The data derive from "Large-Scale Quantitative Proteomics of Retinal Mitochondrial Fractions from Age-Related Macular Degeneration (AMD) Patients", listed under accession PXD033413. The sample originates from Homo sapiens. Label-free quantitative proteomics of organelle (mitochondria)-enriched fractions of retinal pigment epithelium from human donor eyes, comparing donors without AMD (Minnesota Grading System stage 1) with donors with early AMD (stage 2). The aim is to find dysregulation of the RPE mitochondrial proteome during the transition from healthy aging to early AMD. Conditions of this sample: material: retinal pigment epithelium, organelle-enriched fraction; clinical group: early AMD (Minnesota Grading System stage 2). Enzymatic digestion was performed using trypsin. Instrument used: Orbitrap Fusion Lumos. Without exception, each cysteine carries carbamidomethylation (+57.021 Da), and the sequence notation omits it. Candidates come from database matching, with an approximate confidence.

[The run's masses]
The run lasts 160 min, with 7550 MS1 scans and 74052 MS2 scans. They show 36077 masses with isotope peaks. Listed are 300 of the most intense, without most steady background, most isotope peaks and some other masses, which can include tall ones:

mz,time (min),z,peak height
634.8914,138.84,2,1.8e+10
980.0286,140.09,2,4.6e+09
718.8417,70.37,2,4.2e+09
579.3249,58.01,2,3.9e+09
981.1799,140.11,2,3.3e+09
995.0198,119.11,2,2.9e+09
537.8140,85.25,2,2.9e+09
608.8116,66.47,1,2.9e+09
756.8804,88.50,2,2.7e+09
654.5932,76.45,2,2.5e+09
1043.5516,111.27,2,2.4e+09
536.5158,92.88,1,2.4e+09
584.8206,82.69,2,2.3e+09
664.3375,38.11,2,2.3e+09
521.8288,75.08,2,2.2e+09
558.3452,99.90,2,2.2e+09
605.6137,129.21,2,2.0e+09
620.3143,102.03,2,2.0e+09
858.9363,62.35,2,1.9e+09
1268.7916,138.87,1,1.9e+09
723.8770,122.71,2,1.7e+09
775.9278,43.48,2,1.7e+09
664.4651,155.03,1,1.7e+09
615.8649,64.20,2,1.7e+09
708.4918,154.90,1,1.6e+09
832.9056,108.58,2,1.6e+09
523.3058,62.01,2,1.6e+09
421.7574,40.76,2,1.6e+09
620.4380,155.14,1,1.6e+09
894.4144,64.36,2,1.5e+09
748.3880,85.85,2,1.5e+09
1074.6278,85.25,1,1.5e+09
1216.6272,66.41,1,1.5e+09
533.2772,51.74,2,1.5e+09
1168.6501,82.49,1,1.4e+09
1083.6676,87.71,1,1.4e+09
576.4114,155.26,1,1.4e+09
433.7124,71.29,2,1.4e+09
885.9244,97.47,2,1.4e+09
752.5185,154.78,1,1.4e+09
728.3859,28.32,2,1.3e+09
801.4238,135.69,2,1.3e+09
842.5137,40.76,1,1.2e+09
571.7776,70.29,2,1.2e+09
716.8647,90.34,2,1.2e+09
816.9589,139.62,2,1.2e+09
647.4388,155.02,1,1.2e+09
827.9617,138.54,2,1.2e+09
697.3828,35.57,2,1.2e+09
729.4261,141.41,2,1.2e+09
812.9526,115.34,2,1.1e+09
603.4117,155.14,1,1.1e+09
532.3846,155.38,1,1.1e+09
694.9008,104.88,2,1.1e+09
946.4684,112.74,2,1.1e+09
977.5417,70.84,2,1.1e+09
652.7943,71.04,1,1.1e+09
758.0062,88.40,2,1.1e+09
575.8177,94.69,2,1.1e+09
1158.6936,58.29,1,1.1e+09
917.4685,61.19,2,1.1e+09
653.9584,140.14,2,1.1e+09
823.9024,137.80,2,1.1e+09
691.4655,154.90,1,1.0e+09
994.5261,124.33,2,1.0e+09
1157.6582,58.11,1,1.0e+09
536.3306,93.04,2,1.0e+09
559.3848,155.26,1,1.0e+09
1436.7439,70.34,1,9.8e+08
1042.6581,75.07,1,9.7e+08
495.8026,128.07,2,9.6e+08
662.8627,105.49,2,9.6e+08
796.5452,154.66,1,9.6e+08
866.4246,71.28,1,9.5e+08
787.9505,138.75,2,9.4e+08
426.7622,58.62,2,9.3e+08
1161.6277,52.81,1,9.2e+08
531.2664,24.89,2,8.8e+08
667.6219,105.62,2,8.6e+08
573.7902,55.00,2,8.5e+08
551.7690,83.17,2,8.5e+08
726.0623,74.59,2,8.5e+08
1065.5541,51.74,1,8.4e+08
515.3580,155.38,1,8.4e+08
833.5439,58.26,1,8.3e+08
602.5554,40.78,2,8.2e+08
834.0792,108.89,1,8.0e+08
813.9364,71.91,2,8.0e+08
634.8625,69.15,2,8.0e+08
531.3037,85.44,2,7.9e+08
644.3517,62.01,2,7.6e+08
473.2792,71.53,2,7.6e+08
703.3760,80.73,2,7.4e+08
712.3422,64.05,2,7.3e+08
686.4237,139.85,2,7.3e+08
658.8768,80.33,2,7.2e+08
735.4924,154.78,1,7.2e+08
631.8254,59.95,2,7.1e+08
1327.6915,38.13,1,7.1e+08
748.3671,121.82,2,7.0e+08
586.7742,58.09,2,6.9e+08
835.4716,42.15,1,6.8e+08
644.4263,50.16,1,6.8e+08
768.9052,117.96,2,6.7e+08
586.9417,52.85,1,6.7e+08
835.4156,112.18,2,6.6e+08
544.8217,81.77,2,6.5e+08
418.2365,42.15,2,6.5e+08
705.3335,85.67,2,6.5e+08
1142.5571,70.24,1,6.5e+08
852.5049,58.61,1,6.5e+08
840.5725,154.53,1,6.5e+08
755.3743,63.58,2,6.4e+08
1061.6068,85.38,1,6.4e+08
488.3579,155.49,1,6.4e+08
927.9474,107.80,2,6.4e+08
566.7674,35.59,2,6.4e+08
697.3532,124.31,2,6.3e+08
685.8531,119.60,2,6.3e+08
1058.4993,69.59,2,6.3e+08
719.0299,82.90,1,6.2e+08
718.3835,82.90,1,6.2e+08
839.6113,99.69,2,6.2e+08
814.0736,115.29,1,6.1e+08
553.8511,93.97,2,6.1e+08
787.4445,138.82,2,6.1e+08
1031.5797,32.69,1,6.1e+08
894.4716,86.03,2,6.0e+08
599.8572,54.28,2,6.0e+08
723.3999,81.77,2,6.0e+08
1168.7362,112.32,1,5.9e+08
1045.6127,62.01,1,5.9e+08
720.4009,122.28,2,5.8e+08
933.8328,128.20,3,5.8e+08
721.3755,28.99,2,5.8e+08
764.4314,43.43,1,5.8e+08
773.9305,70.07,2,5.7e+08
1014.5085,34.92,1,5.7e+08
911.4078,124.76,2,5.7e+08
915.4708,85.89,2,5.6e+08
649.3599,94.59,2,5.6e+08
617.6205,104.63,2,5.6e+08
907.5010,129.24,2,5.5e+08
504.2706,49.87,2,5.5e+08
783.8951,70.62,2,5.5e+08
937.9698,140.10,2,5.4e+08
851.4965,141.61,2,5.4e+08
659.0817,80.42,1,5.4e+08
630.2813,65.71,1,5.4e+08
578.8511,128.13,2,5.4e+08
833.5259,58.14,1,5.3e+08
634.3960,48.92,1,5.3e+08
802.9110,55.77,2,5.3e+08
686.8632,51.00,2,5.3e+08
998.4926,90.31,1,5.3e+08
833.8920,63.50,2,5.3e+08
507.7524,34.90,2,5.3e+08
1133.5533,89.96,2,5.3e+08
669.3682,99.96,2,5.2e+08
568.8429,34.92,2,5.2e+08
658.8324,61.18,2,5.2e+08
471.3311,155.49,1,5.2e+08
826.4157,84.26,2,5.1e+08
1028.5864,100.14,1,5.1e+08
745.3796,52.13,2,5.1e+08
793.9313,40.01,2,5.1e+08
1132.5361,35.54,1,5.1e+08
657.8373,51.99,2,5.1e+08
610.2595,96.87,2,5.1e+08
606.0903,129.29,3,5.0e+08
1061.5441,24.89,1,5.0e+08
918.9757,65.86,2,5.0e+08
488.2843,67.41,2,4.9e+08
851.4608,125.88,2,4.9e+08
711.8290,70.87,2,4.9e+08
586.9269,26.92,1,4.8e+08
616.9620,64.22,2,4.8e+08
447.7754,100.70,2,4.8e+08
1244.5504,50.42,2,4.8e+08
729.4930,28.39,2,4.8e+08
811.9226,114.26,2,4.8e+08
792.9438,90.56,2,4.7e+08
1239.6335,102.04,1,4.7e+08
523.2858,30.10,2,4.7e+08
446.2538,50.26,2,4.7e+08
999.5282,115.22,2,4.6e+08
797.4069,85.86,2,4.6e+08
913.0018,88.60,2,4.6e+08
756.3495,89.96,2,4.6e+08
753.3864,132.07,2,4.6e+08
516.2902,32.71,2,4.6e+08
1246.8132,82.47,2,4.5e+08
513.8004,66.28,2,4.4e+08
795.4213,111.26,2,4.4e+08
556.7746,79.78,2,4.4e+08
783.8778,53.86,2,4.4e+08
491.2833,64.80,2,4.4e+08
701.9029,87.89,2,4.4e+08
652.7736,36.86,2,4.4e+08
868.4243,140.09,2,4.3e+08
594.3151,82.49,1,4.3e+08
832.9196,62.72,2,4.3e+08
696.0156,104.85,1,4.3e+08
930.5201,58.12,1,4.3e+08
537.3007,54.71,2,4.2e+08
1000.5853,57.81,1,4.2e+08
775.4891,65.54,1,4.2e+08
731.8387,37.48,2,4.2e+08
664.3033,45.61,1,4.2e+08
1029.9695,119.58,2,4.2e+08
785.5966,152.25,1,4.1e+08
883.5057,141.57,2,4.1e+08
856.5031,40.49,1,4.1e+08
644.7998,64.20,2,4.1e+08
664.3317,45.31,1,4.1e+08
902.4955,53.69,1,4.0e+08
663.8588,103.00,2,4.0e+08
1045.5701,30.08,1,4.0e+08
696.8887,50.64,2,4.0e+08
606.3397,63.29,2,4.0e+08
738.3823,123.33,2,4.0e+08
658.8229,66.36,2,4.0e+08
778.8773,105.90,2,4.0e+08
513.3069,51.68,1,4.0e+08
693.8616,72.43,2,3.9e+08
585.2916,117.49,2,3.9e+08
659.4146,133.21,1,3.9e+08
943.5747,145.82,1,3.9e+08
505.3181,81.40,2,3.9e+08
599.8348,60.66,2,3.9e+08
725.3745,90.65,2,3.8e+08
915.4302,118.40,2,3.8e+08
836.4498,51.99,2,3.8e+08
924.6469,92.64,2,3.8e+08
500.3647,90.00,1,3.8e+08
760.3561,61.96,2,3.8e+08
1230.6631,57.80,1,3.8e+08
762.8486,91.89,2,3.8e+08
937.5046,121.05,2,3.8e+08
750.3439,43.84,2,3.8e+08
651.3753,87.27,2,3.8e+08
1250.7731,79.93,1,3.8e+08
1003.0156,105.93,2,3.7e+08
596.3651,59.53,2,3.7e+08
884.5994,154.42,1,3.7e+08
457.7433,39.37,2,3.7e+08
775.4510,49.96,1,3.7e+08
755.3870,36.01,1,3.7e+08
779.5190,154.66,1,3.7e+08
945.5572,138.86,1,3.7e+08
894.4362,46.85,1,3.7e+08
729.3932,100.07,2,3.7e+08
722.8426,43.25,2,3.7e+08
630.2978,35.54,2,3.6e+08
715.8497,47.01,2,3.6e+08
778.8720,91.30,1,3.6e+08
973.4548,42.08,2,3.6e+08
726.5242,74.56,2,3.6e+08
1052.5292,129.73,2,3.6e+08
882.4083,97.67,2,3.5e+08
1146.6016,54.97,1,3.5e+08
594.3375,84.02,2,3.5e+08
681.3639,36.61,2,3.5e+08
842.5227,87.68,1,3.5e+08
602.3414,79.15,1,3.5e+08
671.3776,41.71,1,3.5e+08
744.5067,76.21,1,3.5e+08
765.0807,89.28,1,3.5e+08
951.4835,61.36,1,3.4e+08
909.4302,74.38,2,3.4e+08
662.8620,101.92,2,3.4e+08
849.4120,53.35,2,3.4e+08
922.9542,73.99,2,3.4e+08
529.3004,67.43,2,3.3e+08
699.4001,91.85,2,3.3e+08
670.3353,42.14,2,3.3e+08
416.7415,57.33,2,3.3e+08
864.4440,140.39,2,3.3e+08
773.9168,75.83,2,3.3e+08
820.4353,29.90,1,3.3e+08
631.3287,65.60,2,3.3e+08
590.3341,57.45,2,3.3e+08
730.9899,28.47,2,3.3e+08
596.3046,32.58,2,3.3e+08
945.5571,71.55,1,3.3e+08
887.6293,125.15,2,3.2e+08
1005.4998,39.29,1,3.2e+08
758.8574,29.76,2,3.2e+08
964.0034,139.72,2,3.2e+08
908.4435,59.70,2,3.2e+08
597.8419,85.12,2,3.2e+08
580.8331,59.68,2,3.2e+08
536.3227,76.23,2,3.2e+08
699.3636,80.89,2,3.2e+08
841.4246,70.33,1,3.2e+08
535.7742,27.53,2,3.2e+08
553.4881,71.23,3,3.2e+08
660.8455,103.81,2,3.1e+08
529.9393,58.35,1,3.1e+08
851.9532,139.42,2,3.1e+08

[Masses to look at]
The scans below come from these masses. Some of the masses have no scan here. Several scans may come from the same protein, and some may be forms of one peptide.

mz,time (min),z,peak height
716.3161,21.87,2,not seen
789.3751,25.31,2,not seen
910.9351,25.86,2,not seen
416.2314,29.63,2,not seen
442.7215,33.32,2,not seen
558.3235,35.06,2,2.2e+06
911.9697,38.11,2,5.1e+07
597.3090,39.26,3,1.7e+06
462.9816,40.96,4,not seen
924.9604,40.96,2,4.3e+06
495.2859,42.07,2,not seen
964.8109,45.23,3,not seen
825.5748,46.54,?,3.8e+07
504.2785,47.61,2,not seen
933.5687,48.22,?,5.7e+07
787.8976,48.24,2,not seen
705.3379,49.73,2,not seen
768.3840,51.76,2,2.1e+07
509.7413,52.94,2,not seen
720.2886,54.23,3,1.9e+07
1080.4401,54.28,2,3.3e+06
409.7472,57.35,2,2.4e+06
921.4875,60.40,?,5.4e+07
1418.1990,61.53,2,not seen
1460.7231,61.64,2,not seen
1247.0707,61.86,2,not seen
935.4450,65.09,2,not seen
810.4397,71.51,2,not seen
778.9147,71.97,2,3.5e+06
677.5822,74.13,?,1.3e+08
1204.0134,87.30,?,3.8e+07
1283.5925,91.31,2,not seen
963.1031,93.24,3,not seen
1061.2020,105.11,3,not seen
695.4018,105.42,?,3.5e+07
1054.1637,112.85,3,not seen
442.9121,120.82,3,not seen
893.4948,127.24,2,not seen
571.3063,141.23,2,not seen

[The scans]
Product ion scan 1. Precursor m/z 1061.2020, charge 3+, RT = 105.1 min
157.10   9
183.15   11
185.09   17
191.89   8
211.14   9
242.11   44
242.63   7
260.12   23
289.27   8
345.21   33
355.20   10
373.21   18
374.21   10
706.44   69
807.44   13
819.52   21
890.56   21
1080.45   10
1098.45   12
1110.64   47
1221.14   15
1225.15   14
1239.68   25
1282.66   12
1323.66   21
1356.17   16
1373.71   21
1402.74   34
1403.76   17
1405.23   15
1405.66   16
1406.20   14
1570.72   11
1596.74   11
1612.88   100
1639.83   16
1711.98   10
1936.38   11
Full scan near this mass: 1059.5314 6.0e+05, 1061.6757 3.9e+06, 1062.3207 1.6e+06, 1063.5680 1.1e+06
Matches: unassigned

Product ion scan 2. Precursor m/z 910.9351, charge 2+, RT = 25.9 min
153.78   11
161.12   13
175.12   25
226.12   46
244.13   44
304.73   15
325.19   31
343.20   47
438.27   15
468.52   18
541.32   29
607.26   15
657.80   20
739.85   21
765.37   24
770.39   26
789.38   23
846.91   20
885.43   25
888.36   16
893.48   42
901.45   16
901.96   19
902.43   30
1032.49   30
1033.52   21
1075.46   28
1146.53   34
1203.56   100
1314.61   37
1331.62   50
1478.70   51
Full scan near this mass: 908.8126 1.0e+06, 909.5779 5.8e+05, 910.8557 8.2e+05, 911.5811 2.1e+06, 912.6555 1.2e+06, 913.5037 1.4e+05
Matches:
1) DKVFQGNFDNDTHRK 99%
From: EGF-like repeat and discoidin I-like domain-containing protein 3 (EDIL3, O43854)
Annotated peaks: b2-H2O at 226.12, b2 at 244.13, b3-H2O at 325.19, b3 at 343.20, y4 at 541.32, y11-NH3++ at 657.80, y12++ at 739.85, y6 at 770.39, b7 at 789.38, y7 at 885.43, p-NH3++ at 902.43, y8 at 1032.49, y9 at 1146.53, y10 at 1203.56, y11 at 1331.62, y12 at 1478.70

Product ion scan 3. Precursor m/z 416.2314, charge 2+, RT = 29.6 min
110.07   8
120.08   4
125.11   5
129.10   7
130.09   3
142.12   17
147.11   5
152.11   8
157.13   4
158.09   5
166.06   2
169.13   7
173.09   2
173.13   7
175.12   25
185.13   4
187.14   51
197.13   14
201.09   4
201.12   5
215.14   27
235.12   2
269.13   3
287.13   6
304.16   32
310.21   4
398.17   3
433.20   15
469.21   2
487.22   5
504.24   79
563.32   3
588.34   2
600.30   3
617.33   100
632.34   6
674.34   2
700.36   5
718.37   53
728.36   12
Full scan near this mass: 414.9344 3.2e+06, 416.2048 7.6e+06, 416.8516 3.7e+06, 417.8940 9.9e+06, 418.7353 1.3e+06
Matches:
1) LTIAEER 98%
From: Small ribosomal subunit protein eS4, X isoform (RPS4X, P62701) (or a close relative)
Annotated peaks: internal IA-CO at 157.13, y1-NH3 at 158.09, internal AE-CO at 173.09, y1 at 175.12, internal IA at 185.13, a2 at 187.14, b2-H2O at 197.13, internal AE at 201.09, b2 at 215.14, y2-NH3 at 287.13, y2 at 304.16, b3-H2O at 310.21, y3 at 433.20, y4-NH3 at 487.22, y4 at 504.24, y5-NH3 at 600.30, y5 at 617.33, y6-H2O at 700.36, y6 at 718.37

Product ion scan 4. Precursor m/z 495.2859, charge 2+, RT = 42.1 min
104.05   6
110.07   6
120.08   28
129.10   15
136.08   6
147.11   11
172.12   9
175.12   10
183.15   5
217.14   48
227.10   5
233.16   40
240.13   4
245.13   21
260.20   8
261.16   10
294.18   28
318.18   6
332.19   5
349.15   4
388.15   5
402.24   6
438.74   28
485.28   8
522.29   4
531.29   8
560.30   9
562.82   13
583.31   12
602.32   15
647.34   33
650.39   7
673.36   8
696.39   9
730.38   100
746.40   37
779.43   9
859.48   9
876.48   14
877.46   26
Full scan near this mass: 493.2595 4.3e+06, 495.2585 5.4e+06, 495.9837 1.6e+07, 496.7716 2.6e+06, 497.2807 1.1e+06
Matches:
1) LPEKLDFK 99%
From: Quinone oxidoreductase (CRYZ, Q08257)
Annotated peaks: Imm-F at 120.08, y1-H2O at 129.10, y1 at 147.11, a2 at 183.15, y2 at 294.18, y7++ at 438.74, y4 at 522.29, internal PEKLD at 583.31, y5 at 650.39, b6 at 696.39, y6 at 779.43, y7 at 876.48
Probably co-isolated: LFGAAEVQR (2+, m/z 495.77): y1 at 175.12, b2 at 261.16, b3 at 318.18, y3 at 402.24, y4 at 531.29, y5 at 602.32, y6 at 673.36, y7 at 730.38

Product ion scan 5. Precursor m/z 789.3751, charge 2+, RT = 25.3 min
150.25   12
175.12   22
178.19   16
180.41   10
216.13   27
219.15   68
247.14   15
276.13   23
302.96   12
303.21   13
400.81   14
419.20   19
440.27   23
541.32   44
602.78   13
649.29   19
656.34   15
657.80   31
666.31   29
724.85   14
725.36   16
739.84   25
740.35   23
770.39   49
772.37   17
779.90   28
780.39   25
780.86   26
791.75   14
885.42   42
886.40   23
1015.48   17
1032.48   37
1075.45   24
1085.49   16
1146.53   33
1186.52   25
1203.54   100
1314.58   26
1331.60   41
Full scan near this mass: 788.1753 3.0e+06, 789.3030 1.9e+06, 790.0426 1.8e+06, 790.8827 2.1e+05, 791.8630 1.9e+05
Against scan 2, the neutral mass is about 243.12 Da lighter. The peaks in common include scan 2's y4, y6, y7, y8, y9, y10, y11 and y12++.
Matches:
1) VFQGNFDNDTHRK 99%
From: EGF-like repeat and discoidin I-like domain-containing protein 3 (EDIL3, O43854)
Annotated peaks: a2 at 219.15, b2 at 247.14, internal FQ at 276.13, y2 at 303.21, y3 at 440.27, y4 at 541.32, y5 at 656.34, y11-NH3++ at 657.80, y11++ at 666.31, y12++ at 739.84, y6 at 770.39, p-NH3++ at 780.86, y7 at 885.42, y8 at 1032.48, y9 at 1146.53, y10-NH3 at 1186.52, y10 at 1203.54, y11-NH3 at 1314.58, y11 at 1331.60

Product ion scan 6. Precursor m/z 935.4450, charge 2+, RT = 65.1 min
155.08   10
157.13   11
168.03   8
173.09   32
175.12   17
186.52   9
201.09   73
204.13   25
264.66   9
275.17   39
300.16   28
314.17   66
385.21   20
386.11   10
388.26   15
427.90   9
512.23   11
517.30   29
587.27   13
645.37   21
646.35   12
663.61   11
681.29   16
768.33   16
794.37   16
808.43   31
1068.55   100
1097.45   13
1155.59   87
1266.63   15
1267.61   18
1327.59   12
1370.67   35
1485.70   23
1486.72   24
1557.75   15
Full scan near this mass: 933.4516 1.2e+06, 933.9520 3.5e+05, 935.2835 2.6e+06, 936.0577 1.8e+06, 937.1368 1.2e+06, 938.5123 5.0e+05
Matches:
1) AELADSQSPYYQELAGK 99%
From: Interphotoreceptor matrix proteoglycan 1 (IMPG1, Q17R60)
Annotated peaks: a2 at 173.09, b2 at 201.09, y2 at 204.13, y3 at 275.17, internal LAD at 300.16, b3 at 314.17, b4 at 385.21, y4 at 388.26, y5 at 517.30, b6 at 587.27, y6 at 645.37, internal PYYQE at 681.29, y7 at 808.43, y9 at 1068.55, y10 at 1155.59, y11-NH3 at 1266.63, y12 at 1370.67, y13 at 1485.70

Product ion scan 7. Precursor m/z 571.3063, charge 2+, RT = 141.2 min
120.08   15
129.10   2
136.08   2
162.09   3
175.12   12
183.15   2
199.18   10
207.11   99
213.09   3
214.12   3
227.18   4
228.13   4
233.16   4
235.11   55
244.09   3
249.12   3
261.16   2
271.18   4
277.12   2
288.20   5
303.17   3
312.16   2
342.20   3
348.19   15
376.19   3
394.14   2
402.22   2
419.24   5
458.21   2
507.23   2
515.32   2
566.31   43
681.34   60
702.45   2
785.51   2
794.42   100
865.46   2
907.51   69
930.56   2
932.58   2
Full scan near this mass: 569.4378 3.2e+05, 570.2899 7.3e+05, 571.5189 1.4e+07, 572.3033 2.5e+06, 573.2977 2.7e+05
Matches:
1) SFILDFMLR 70%
2) SFLLDFMLR 30%
From: Atlastin-3 (ATL3, Q6DD88) (or a close relative)
Annotated peaks (top candidate): Imm-F at 120.08, y1 at 175.12, internal IL-CO at 199.18, a2 at 207.11, internal IL at 227.18, internal FI-CO at 233.16, b2 at 235.11, internal FI at 261.16, y2-NH3 at 271.18, y2 at 288.20, internal ILD at 342.20, b3 at 348.19, internal LDF at 376.19, internal DFM at 394.14, y3-NH3 at 402.22, y3 at 419.24, internal LDFM at 507.23, y4 at 566.31, y5 at 681.34, y6 at 794.42, y7 at 907.51

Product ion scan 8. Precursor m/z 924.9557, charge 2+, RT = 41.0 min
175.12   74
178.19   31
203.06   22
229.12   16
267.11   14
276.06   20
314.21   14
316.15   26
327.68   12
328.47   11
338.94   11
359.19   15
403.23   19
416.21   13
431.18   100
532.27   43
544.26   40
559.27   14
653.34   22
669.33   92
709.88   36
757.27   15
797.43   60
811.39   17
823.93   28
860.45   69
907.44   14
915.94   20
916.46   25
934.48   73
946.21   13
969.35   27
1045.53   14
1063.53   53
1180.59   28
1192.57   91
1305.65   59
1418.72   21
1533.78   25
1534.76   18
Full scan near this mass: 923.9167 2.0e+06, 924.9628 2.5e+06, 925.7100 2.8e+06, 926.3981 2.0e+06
Matches:
1) SDIDLLEEHKHELDR 99%
From: Disheveled-associated activator of morphogenesis 1 (DAAM1, Q9Y4D1)
Annotated peaks: y1 at 175.12, b2 at 203.06, internal DI at 229.12, internal EH at 267.11, b3 at 316.15, y3 at 403.23, b4 at 431.18, y4 at 532.27, b5 at 544.26, y10++ at 653.34, y5 at 669.33, y11++ at 709.88, y6 at 797.43, y13++ at 823.93, p-NH3++ at 916.46, y7 at 934.48, y8-H2O at 1045.53, y8 at 1063.53, b10 at 1180.59, y9 at 1192.57, y10 at 1305.65, y11 at 1418.72, y12 at 1533.78

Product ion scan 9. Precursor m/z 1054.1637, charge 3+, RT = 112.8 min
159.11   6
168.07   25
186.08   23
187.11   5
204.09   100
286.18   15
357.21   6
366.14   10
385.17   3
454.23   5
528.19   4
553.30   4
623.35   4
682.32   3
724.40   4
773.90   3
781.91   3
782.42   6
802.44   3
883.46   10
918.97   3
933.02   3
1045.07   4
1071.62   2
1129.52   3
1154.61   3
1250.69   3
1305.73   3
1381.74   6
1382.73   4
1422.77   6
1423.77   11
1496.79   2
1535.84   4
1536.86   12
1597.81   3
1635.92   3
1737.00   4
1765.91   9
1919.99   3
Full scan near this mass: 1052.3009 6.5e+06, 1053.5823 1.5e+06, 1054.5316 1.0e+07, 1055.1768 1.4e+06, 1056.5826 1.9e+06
Matches: no confident match

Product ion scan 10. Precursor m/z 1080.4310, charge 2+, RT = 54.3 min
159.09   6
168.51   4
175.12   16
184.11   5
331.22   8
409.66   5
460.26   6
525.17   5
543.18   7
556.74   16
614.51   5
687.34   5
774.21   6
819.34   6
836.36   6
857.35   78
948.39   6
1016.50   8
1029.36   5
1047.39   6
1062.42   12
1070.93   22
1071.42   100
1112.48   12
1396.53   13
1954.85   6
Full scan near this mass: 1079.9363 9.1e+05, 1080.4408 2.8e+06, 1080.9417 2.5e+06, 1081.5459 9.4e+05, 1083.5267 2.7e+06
Matches:
1) QMADGGWGEDFESCEERR via the M+1 peak 90%
From: Lanosterol synthase (LSS, P48449)
Annotated peaks: Imm-W at 159.09, y1 at 175.12, y2 at 331.22, y3 at 460.26, b6-NH3 at 543.18, y6-NH3 at 819.34, y6 at 836.36, y14++ at 857.35, y7-NH3 at 948.39, b10-H2O at 1029.36, b10 at 1047.39, p-H2O++ at 1070.93, p-NH3++ at 1071.42, y8 at 1112.48, y11-NH3 at 1396.53

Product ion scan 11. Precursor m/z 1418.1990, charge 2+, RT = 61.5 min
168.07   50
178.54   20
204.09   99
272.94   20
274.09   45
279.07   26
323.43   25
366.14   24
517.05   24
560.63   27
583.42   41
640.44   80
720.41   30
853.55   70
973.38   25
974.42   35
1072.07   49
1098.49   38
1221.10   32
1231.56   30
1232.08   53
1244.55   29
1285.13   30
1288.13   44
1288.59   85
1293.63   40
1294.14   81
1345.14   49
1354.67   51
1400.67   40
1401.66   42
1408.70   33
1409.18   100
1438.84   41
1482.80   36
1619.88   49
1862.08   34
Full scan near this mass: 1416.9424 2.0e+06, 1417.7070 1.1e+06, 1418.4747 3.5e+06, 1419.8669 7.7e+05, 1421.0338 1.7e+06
Matches:
1) TFPACDGSHNKHNELTGDNVGPLILK via the M+1 peak 90%
From: CDGSH iron-sulfur domain-containing protein 2 (CISD2, Q8N5K1)
Annotated peaks: y5 at 583.42, y6 at 640.44, y8 at 853.55, b9 at 973.38, y20++ at 1072.07, b23++ at 1231.56, y24-NH3++ at 1285.13, y24++ at 1293.63, y24++ 13C at 1294.14, p-H2O++ at 1408.70, p-NH3++ at 1409.18, y14 at 1482.80, y15 at 1619.88

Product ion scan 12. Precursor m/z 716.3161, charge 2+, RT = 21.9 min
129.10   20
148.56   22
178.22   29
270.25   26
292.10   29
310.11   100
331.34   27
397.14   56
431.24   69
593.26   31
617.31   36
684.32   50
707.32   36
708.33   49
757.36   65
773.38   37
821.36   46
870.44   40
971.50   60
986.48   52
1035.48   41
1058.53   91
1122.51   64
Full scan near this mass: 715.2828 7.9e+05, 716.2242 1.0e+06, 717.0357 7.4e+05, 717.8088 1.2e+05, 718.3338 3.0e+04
Matches:
1) DGHSTLQM[Oxidation]DGAQR 90%
From: Inward rectifier potassium channel 13 (KCNJ13, O60928)
Annotated peaks: b3-H2O at 292.10, b3 at 310.11, b4 at 397.14, y4 at 431.24, b6-H2O at 593.26, p-CH4SO++ at 684.32, p-H2O++ at 707.32, y7-CH4SO at 757.36, y7 at 821.36, y8-CH4SO at 870.44, y9 at 1035.48, y10 at 1122.51

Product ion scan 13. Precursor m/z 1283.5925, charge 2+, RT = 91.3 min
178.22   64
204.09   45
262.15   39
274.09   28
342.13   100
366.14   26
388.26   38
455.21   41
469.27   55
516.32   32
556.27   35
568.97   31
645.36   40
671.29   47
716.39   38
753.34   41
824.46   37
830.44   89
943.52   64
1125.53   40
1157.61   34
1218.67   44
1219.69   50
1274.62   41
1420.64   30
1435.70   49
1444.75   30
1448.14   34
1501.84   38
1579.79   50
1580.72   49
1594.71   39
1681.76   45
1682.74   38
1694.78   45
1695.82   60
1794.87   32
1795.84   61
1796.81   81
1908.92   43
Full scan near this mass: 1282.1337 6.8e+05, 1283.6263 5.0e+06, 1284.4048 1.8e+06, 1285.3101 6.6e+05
Matches:
1) TSQPEDLTDGSYDDVLNAEQLQK 99%
From: Armadillo repeat-containing protein 10 (ARMC10, Q8N2F6)
Annotated peaks: internal PED at 342.13, y3 at 388.26, internal PEDL at 455.21, y4 at 516.32, y5 at 645.36, internal PEDLTD at 671.29, y6 at 716.39, b7-H2O at 753.34, y7 at 830.44, y8 at 943.52, y20++ at 1125.53, y10 at 1157.61, y12 at 1435.70, y14 at 1579.79, y15 at 1694.78, y16 at 1795.84, y17 at 1908.92

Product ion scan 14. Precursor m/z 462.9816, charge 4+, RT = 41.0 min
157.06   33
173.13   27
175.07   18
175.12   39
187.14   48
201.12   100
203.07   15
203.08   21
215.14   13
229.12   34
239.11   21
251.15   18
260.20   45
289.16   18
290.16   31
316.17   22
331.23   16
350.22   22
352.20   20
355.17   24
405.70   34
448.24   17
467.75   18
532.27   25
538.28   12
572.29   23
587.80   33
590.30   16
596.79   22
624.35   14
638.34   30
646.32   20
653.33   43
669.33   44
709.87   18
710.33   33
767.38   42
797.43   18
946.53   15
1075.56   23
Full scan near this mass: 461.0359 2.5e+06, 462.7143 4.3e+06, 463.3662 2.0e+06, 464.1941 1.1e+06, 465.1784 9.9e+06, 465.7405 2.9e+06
Same neutral mass as scan 8, in a different charge state and at about the same time. Recurring here: that scan's b2, y1, y4, y5, y6, y10++ and y11++.
Matches:
1) SDIDLLEEHKHELDR 99%
From: Disheveled-associated activator of morphogenesis 1 (DAAM1, Q9Y4D1)
Annotated peaks: a2 at 175.07, y1 at 175.12, b2 at 203.07, y7++ at 467.75, y4 at 532.27, y9++ at 596.79, y10++ at 653.33, y5 at 669.33, y11++ at 709.87, y12++ at 767.38, y6 at 797.43

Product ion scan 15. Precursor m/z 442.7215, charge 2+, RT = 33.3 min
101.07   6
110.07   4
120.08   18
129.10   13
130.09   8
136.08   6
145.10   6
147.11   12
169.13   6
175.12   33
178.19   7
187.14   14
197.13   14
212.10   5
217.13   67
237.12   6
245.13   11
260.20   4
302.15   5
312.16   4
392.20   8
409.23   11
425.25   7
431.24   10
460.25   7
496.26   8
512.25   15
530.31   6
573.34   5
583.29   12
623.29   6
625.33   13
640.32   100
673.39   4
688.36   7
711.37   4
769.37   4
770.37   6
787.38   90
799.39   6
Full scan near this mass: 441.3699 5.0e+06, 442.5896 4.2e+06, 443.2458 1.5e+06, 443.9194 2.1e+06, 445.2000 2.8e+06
Matches:
1) PFGSSPHR 99%
From: Osteopetrosis-associated transmembrane protein 1 (OSTM1, Q86WC4)
Annotated peaks: Imm-H at 110.07, Imm-F at 120.08, y1 at 175.12, a2 at 217.13, b2 at 245.13, b3 at 302.15, y3-NH3 at 392.20, y3 at 409.23, y4 at 496.26, y5 at 583.29, y6-NH3 at 623.29, y6 at 640.32, y7-H2O at 769.37, y7 at 787.38

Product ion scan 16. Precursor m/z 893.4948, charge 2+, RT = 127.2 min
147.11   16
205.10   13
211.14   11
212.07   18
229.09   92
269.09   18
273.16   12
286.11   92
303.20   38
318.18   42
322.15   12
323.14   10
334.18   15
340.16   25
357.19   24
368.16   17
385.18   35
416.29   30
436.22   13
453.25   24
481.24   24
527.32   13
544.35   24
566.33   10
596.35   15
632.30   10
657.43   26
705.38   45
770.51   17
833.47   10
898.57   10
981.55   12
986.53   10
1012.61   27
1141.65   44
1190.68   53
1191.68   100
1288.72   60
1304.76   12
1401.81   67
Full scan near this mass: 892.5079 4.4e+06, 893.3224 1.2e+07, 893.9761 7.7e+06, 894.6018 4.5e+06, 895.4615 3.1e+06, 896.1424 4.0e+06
Matches:
1) NNGVLFENQLLQIGVK 99%
From: AP-2 complex subunit alpha-1 (AP2A1, O95782)
Annotated peaks: y1 at 147.11, b2-NH3 at 212.07, b2 at 229.09, b3-NH3 at 269.09, b3 at 286.11, y3 at 303.20, a4 at 357.19, b4-NH3 at 368.16, b4 at 385.18, y4 at 416.29, b5-NH3 at 481.24, y5-NH3 at 527.32, y5 at 544.35, y6 at 657.43, y7 at 770.51, y8 at 898.57, y9 at 1012.61, y10 at 1141.65, y11 at 1288.72, y12 at 1401.81
Probably co-isolated: FGLYLPLFKPSVSTSK (2+, m/z 892.50): b2 at 205.10, b3 at 318.18, y7 at 705.38, y8 at 833.47, y11 at 1190.68

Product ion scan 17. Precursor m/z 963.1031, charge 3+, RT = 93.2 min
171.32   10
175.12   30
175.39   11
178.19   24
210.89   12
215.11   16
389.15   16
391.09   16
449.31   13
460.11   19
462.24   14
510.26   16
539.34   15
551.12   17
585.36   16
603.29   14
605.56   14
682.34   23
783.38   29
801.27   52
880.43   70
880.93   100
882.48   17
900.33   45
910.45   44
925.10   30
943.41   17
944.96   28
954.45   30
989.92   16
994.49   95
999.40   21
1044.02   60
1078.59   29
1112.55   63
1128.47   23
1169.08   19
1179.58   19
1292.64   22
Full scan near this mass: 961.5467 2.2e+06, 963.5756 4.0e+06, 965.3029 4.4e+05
Matches:
1) DCDCLHVVEPMPVRGPDVEAYCLR 90%
From: Transmembrane protein 9B (TMEM9B, Q9NQ34)
Annotated peaks: y1 at 175.12, internal DCL at 389.15, b3 at 391.09, b4 at 551.12, y5 at 682.34, b6 at 801.27, y15++ at 880.43, y15++ 13C at 880.93, b7 at 900.33, y7 at 910.45, y16++ at 944.96, y17++ at 994.49, b8 at 999.40, y18++ at 1044.02, y19++ at 1112.55, y20++ at 1169.08

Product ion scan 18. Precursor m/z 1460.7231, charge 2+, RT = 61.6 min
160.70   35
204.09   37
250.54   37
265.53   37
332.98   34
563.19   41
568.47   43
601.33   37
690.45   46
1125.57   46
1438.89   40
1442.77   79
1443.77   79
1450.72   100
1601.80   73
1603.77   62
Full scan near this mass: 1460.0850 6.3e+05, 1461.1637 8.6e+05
Matches: unassigned

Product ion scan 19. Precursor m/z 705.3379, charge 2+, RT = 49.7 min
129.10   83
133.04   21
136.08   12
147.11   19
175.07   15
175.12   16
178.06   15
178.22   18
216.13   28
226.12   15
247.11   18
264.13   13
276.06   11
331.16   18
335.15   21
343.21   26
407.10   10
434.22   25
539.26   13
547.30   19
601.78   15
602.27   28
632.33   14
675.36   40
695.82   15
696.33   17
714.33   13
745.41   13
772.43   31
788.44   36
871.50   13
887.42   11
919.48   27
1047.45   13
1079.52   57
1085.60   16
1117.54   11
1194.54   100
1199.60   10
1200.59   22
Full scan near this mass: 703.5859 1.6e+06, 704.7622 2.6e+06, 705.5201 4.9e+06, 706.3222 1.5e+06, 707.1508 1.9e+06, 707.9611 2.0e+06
Matches:
1) SKDCMLQIVCR 99%
From: Pleckstrin homology domain-containing family B member 2 (PLEKHB2, Q96CS7)
Annotated peaks: Imm-C(cam) at 133.04, y1 at 175.12, b2 at 216.13, internal DC at 276.06, b3 at 331.16, y2 at 335.15, internal DCM at 407.10, y3 at 434.22, y4 at 547.30, y5 at 675.36, p-H2O++ at 696.33, y6 at 788.44, y7 at 919.48, y8 at 1079.52, y9 at 1194.54

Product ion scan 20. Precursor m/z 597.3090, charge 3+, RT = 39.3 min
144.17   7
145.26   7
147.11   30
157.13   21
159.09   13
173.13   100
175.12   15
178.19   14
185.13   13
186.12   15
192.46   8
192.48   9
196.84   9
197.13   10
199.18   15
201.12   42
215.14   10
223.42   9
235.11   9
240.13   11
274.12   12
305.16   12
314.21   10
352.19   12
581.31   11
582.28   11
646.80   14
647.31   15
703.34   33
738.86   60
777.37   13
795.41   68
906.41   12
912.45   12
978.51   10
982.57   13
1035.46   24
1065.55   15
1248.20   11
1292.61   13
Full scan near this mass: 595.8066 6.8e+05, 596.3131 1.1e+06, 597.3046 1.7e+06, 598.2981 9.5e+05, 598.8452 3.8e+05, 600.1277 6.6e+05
Matches:
1) SLLALEKEEEEERSK 99%
From: Disheveled-associated activator of morphogenesis 1 (DAAM1, Q9Y4D1)
Annotated peaks: y1 at 147.11, internal LA-CO at 157.13, a2 at 173.13, internal LA at 185.13, b2 at 201.12, b3 at 314.21, y9++ at 582.28, y10++ at 646.80, y10++ 13C at 647.31, y11++ at 703.34, y12++ at 738.86, y6 at 777.37, y13++ at 795.41, y7 at 906.41, y8 at 1035.46

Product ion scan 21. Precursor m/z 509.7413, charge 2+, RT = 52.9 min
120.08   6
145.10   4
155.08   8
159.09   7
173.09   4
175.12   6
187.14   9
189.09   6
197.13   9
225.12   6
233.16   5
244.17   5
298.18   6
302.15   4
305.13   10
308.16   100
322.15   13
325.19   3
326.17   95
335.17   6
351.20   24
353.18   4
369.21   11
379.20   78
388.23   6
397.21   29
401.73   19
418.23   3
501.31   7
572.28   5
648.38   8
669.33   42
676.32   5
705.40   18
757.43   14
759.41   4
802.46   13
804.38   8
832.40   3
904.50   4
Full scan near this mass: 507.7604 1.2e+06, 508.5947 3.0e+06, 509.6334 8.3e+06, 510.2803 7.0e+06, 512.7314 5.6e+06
Matches:
1) WYPYYAR 90%
From: EGF-like repeat and discoidin I-like domain-containing protein 3 (EDIL3, O43854)
Annotated peaks: Imm-W at 159.09, y1 at 175.12, a2 at 322.15, y5++ at 335.17, y4 at 572.28, y5 at 669.33, y6 at 832.40
Probably co-isolated: DTPGFIVNR (2+, m/z 509.77): y3 at 388.23, y4 at 501.31, y5 at 648.38, y6 at 705.40, y7 at 802.46

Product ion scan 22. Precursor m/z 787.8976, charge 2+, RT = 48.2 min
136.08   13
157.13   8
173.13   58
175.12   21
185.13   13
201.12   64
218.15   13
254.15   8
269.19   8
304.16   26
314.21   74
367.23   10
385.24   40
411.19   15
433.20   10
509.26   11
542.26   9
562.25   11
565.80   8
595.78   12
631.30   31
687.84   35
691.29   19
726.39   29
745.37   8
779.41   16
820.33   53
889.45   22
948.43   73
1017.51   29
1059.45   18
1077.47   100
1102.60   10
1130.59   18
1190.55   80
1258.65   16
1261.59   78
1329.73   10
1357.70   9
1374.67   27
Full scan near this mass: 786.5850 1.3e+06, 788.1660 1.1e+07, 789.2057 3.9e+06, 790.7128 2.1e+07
Against scan 20, this peptide measures about 215.12 Da lighter. The peaks in common include that scan's b2 and b3. Shifted by that mass, divided by the ion's charge: that scan's y6 to 562.25 (y4 here), y7 to 691.29 (y5 here), y8 to 820.33 (y6 here), y11++ to 595.78 (y9++ here), y12++ to 631.30 (y10++ here).
Matches:
1) SLLALEKEEEEER 99%
From: Disheveled-associated activator of morphogenesis 1 (DAAM1, Q9Y4D1)
Annotated peaks: internal LA-CO at 157.13, a2 at 173.13, y1 at 175.12, internal LA at 185.13, b2 at 201.12, y2 at 304.16, b3 at 314.21, b4-H2O at 367.23, b4 at 385.24, y3 at 433.20, y4 at 562.25, y9++ at 595.78, y10++ at 631.30, y11++ at 687.84, y5 at 691.29, y6 at 820.33, y7 at 948.43, y8-H2O at 1059.45, y8 at 1077.47, y9 at 1190.55, y10 at 1261.59, y11 at 1374.67
Probably co-isolated: RAQADLAYQLQVAK (2+, m/z 787.93): y2 at 218.15, b7 at 726.39, b8 at 889.45, b9 at 1017.51, b10 at 1130.59, b11 at 1258.65

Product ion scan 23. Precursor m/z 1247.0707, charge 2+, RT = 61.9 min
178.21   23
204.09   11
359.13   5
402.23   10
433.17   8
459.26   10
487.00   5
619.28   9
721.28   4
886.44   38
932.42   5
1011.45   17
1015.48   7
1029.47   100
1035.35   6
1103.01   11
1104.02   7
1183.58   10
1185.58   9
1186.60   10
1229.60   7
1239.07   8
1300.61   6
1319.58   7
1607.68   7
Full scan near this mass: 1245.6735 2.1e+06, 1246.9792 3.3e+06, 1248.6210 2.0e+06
Matches:
1) CKPGYDSQGSLDGLEPGLCGPGTK 90%
From: Interphotoreceptor matrix proteoglycan 1 (IMPG1, Q17R60)
Annotated peaks: y4 at 402.23, y5 at 459.26, y6 at 619.28, b6 at 721.28, y9 at 886.44, y10 at 1015.48, y22++ at 1103.01, y12 at 1185.58, y13 at 1300.61, b15 at 1607.68

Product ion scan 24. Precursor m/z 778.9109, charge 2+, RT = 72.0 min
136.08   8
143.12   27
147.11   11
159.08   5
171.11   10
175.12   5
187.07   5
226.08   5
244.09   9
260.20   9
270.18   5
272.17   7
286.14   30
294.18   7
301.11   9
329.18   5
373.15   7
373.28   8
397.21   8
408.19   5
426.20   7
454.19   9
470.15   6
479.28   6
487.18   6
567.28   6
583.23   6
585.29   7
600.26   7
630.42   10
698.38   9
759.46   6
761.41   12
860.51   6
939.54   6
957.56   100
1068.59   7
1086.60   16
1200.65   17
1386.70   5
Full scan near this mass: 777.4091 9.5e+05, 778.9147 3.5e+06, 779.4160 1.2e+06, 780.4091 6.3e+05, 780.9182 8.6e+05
Matches:
1) GIDANEPTEGSILLK 99%
From: Sodium/hydrogen exchanger 9B2 (SLC9B2, Q86UD5)
Annotated peaks: a2 at 143.12, y1 at 147.11, internal DA-CO at 159.08, b2 at 171.11, internal DA at 187.07, internal NE-H2O at 226.08, internal NE at 244.09, y2 at 260.20, b3 at 286.14, internal DAN at 301.11, y3 at 373.28, b5-NH3 at 454.19, y9++ at 479.28, b6-NH3 at 583.23, internal PTEGSI at 585.29, b6 at 600.26, y6 at 630.42, y7 at 759.46, y8 at 860.51, y9-H2O at 939.54, y9 at 957.56, y10-H2O at 1068.59, y10 at 1086.60, y11 at 1200.65, y13 at 1386.70

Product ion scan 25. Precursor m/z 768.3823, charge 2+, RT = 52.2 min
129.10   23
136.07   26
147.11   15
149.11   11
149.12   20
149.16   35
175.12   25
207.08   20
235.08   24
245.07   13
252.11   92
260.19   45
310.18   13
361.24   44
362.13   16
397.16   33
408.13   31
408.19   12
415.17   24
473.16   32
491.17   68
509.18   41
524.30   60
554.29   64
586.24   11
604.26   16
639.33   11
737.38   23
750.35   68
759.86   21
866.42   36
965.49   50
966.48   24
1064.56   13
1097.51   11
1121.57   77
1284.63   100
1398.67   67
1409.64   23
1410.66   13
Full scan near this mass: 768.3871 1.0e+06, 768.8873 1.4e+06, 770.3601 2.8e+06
Matches:
1) HNYGVVESFTVQR 99%
From: HLA class II histocompatibility antigen, DRB1 beta chain (HLA-DRB1, P01911)
Annotated peaks: Imm-Y at 136.07, y1 at 175.12, b2-NH3 at 235.08, b2 at 252.11, b3-H2O at 397.16, b3 at 415.17, y6 at 737.38, p-NH3++ at 759.86, y7 at 866.42, y8 at 965.49, y9 at 1064.56, y10 at 1121.57, y11 at 1284.63, y12 at 1398.67

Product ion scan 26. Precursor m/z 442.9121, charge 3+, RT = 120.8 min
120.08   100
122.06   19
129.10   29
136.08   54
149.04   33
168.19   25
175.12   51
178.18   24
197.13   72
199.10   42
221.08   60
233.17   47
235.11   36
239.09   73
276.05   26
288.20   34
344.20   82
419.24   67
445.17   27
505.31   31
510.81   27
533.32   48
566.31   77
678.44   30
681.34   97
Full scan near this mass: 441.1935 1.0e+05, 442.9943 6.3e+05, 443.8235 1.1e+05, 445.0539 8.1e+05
Matches:
1) GKSFILDFMLR 70%
2) GKSFLLDFMLR 30%
From: Atlastin-3 (ATL3, Q6DD88) (or a close relative)
Annotated peaks (top candidate): Imm-F at 120.08, y1 at 175.12, y2 at 288.20, y3 at 419.24, y4 at 566.31, y5 at 681.34

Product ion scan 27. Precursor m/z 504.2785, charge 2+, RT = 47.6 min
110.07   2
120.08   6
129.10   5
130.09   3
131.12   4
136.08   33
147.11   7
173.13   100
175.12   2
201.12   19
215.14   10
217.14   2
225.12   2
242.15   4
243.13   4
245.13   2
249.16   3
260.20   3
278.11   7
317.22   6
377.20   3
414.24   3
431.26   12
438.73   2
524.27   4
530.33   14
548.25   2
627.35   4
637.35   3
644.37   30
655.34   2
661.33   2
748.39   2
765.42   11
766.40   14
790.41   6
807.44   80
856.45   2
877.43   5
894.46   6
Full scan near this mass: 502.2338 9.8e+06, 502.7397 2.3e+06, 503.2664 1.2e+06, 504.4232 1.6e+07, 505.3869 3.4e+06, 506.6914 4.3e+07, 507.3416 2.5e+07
Matches:
1) SLYNVNGLK 99%
From: Aspartyl/asparaginyl beta-hydroxylase (ASPH, Q12797)
Annotated peaks: y1-H2O at 129.10, y1-NH3 at 130.09, Imm-Y at 136.08, y1 at 147.11, a2 at 173.13, b2 at 201.12, y2 at 260.20, internal YN at 278.11, y3 at 317.22, y4-NH3 at 414.24, y4 at 431.26, y5 at 530.33, y6-NH3 at 627.35, y6 at 644.37, y7-NH3 at 790.41, y7 at 807.44

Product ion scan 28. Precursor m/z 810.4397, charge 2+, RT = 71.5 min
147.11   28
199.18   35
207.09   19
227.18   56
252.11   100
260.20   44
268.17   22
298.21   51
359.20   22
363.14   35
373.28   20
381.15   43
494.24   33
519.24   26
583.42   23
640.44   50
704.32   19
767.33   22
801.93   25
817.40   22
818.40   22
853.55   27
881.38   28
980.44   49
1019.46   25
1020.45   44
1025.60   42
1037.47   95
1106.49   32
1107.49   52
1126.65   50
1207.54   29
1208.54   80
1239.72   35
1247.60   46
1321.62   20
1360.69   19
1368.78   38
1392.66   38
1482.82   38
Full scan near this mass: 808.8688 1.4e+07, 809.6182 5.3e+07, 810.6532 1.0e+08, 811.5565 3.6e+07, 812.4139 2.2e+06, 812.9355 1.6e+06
Matches:
1) HNELTGDNVGPLILK 99%
From: CDGSH iron-sulfur domain-containing protein 2 (CISD2, Q8N5K1)
Annotated peaks: y1 at 147.11, b2 at 252.11, y2 at 260.20, internal GPL at 268.17, b3-H2O at 363.14, y3 at 373.28, b3 at 381.15, b4 at 494.24, b10++ at 519.24, y5 at 583.42, y6 at 640.44, b7 at 767.33, p-NH3++ at 801.93, y8 at 853.55, b8 at 881.38, b9 at 980.44, b10-H2O at 1019.46, y10 at 1025.60, b10 at 1037.47, y11 at 1126.65, y12 at 1239.72, b12 at 1247.60, b13 at 1360.69, y13 at 1368.78, y14 at 1482.82
Probably co-isolated: LLALTSSDLGCQPSR (2+, m/z 809.42): b2 at 227.18, b3 at 298.21, y3 at 359.20, y6 at 704.32, y7 at 817.40, y10 at 1106.49, y11 at 1207.54

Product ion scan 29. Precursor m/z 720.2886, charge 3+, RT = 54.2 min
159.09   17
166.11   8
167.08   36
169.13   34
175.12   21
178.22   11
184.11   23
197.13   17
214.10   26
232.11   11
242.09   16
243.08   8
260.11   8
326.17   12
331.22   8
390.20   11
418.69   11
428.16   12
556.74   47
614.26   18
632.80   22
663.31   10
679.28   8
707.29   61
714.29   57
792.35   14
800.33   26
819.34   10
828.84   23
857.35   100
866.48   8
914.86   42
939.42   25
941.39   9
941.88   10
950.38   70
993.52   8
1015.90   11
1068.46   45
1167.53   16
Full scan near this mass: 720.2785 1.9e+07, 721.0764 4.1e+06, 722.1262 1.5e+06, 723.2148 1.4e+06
Matches:
1) QMADGGWGEDFESCEERR 99%
From: Lanosterol synthase (LSS, P48449)
Annotated peaks: Imm-W at 159.09, y2++ at 166.11, y1 at 175.12, a2 at 232.11, b2-H2O at 242.09, b2-NH3 at 243.08, b2 at 260.11, y2 at 331.22, y6++ at 418.69, b4-H2O at 428.16, y8++ at 556.74, y9++ at 614.26, y11++ at 707.29, p-H2O+++ at 714.29, y12++ at 800.33, y6-NH3 at 819.34, y13++ at 828.84, y14++ at 857.35, y15++ at 914.86, y16++ at 950.38, y17++ at 1015.90
Probably co-isolated: SSPVEFECINEK (2+, m/z 719.83): y3 at 390.20, y5 at 663.31, y6 at 792.35, y7 at 939.42, y8 at 1068.46, y9 at 1167.53

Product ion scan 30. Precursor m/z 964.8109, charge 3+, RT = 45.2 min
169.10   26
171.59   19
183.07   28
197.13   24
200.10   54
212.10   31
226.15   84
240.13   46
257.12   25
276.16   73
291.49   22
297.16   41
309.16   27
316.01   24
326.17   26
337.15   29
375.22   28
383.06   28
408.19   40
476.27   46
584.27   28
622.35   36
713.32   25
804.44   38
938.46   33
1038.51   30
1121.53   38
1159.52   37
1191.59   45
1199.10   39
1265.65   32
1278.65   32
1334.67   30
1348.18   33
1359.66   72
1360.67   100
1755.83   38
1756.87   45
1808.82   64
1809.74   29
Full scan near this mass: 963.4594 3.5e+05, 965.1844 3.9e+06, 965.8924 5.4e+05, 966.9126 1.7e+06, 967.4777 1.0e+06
Matches:
1) AQGPAASAEEPKPVEAPAANSDQTVTVKE 90%
From: Brain acid soluble protein 1 (BASP1, P80723)
Annotated peaks: b2-NH3 at 183.07, b2 at 200.10, internal PAA at 240.13, b3 at 257.12, y2 at 276.16, internal GPAA at 297.16, internal PVE at 326.17, b4-NH3 at 337.15, y3 at 375.22, b5-NH3 at 408.19, y4 at 476.27, internal PKPVEA at 622.35, y7 at 804.44, y23++ at 1199.10, y13 at 1359.66, y13 13C at 1360.67, b19-NH3 at 1755.83

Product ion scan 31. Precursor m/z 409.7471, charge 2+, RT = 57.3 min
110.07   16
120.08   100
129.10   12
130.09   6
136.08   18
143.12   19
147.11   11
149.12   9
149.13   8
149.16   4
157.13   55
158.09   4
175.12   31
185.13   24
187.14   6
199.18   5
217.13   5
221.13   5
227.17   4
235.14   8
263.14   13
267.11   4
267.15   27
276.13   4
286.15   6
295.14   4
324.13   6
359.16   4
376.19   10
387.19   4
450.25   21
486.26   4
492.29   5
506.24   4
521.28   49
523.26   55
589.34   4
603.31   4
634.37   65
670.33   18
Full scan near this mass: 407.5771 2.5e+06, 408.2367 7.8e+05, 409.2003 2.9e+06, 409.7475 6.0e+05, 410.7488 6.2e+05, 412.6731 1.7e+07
Matches:
1) ALLAFQR 99%
From: Tetratricopeptide repeat protein 7B (TTC7B, Q86TV6)
Annotated peaks: Imm-F at 120.08, a2 at 157.13, y1-NH3 at 158.09, y1 at 175.12, b2 at 185.13, internal LL-CO at 199.18, internal LL at 227.17, internal FQ at 276.13, y2-NH3 at 286.15, y3 at 450.25, y4 at 521.28, y5 at 634.37

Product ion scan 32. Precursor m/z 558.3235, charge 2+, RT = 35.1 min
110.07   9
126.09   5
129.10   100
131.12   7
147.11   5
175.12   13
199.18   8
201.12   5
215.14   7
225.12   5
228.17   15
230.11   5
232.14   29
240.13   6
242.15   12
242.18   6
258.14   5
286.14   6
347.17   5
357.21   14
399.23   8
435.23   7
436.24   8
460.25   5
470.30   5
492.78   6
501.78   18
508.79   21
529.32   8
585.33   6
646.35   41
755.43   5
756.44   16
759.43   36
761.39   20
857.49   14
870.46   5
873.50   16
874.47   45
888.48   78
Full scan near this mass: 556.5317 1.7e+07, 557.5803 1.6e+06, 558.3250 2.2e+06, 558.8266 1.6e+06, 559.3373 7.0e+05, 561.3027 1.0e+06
Matches:
1) VKELSVIDGR 99%
From: Disheveled-associated activator of morphogenesis 1 (DAAM1, Q9Y4D1) (or a close relative)
Annotated peaks: y1 at 175.12, internal LS at 201.12, b2 at 228.17, y2 at 232.14, internal KE-H2O at 240.13, internal KE at 258.14, internal IDG at 286.14, y3 at 347.17, b3 at 357.21, y4 at 460.25, b4 at 470.30, y9++ at 508.79, y6 at 646.35, y7 at 759.43, y8 at 888.48

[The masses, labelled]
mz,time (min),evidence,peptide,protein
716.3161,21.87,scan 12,DGHSTLQM[Oxidation]DGAQR,KCNJ13
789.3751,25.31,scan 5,VFQGNFDNDTHRK,EDIL3
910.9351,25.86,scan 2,DKVFQGNFDNDTHRK,EDIL3
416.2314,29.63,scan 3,LTIAEER,RPS4X (or a close relative)
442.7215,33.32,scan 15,PFGSSPHR,OSTM1
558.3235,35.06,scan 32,VKELSVIDGR,DAAM1 (or a close relative)
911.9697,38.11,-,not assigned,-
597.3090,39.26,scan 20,SLLALEKEEEEERSK,DAAM1
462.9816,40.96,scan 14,SDIDLLEEHKHELDR,DAAM1
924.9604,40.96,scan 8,SDIDLLEEHKHELDR,DAAM1
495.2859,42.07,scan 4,LPEKLDFK,CRYZ
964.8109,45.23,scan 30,AQGPAASAEEPKPVEAPAANSDQTVTVKE,BASP1
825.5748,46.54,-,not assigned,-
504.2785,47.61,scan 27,SLYNVNGLK,ASPH
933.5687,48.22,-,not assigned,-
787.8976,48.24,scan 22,SLLALEKEEEEER,DAAM1
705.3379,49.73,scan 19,SKDCMLQIVCR,PLEKHB2
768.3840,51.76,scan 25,HNYGVVESFTVQR,HLA-DRB1
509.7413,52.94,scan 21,WYPYYAR,EDIL3
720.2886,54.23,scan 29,QMADGGWGEDFESCEERR,LSS
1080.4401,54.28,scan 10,QMADGGWGEDFESCEERR via the M+1 peak,LSS
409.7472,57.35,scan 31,ALLAFQR,TTC7B
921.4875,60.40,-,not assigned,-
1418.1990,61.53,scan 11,TFPACDGSHNKHNELTGDNVGPLILK via the M+1 peak,CISD2
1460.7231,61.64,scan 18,not assigned,-
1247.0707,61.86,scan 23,CKPGYDSQGSLDGLEPGLCGPGTK,IMPG1
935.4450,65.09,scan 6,AELADSQSPYYQELAGK,IMPG1
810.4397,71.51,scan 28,HNELTGDNVGPLILK,CISD2
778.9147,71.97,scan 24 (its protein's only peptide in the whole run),GIDANEPTEGSILLK,SLC9B2 (rests on one peptide)
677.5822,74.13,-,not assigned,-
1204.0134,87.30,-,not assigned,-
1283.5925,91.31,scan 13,TSQPEDLTDGSYDDVLNAEQLQK,ARMC10
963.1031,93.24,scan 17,DCDCLHVVEPMPVRGPDVEAYCLR,TMEM9B
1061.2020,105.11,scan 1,not assigned,-
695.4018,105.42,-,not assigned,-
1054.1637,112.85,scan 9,not assigned,-
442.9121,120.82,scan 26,GKSFILDFMLR (I or L uncertain),ATL3 (or a close relative)
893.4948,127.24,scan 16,NNGVLFENQLLQIGVK,AP2A1
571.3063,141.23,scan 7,SFILDFMLR (I or L uncertain),ATL3 (or a close relative)

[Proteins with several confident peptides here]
- Scans 2, 5 and 21: 3 peptides of EGF-like repeat and discoidin I-like domain-containing protein 3 (EDIL3, O43854). These scans cover residues 189-195 and 430-444 of its 480 residues.
- Scans 6 and 23: 2 peptides of Interphotoreceptor matrix proteoglycan 1 (IMPG1, Q17R60). These scans cover residues 249-265 and 712-735 of its 797 residues.
- Scans 7 and 26: 2 peptides of Atlastin-3 (ATL3, Q6DD88). These scans cover residues 72-82 of its 541 residues. Each could also come from a close relative.
- Scans 8, 14, 20, 22 and 32: 4 peptides of Disheveled-associated activator of morphogenesis 1 (DAAM1, Q9Y4D1). These scans cover residues 118-132, 682-691 and 739-753 of its 1078 residues. 1 of the peptides could also come from a close relative.
- Scans 11 and 28: 2 peptides of CDGSH iron-sulfur domain-containing protein 2 (CISD2, Q8N5K1). These scans cover residues 106-131 of its 135 residues.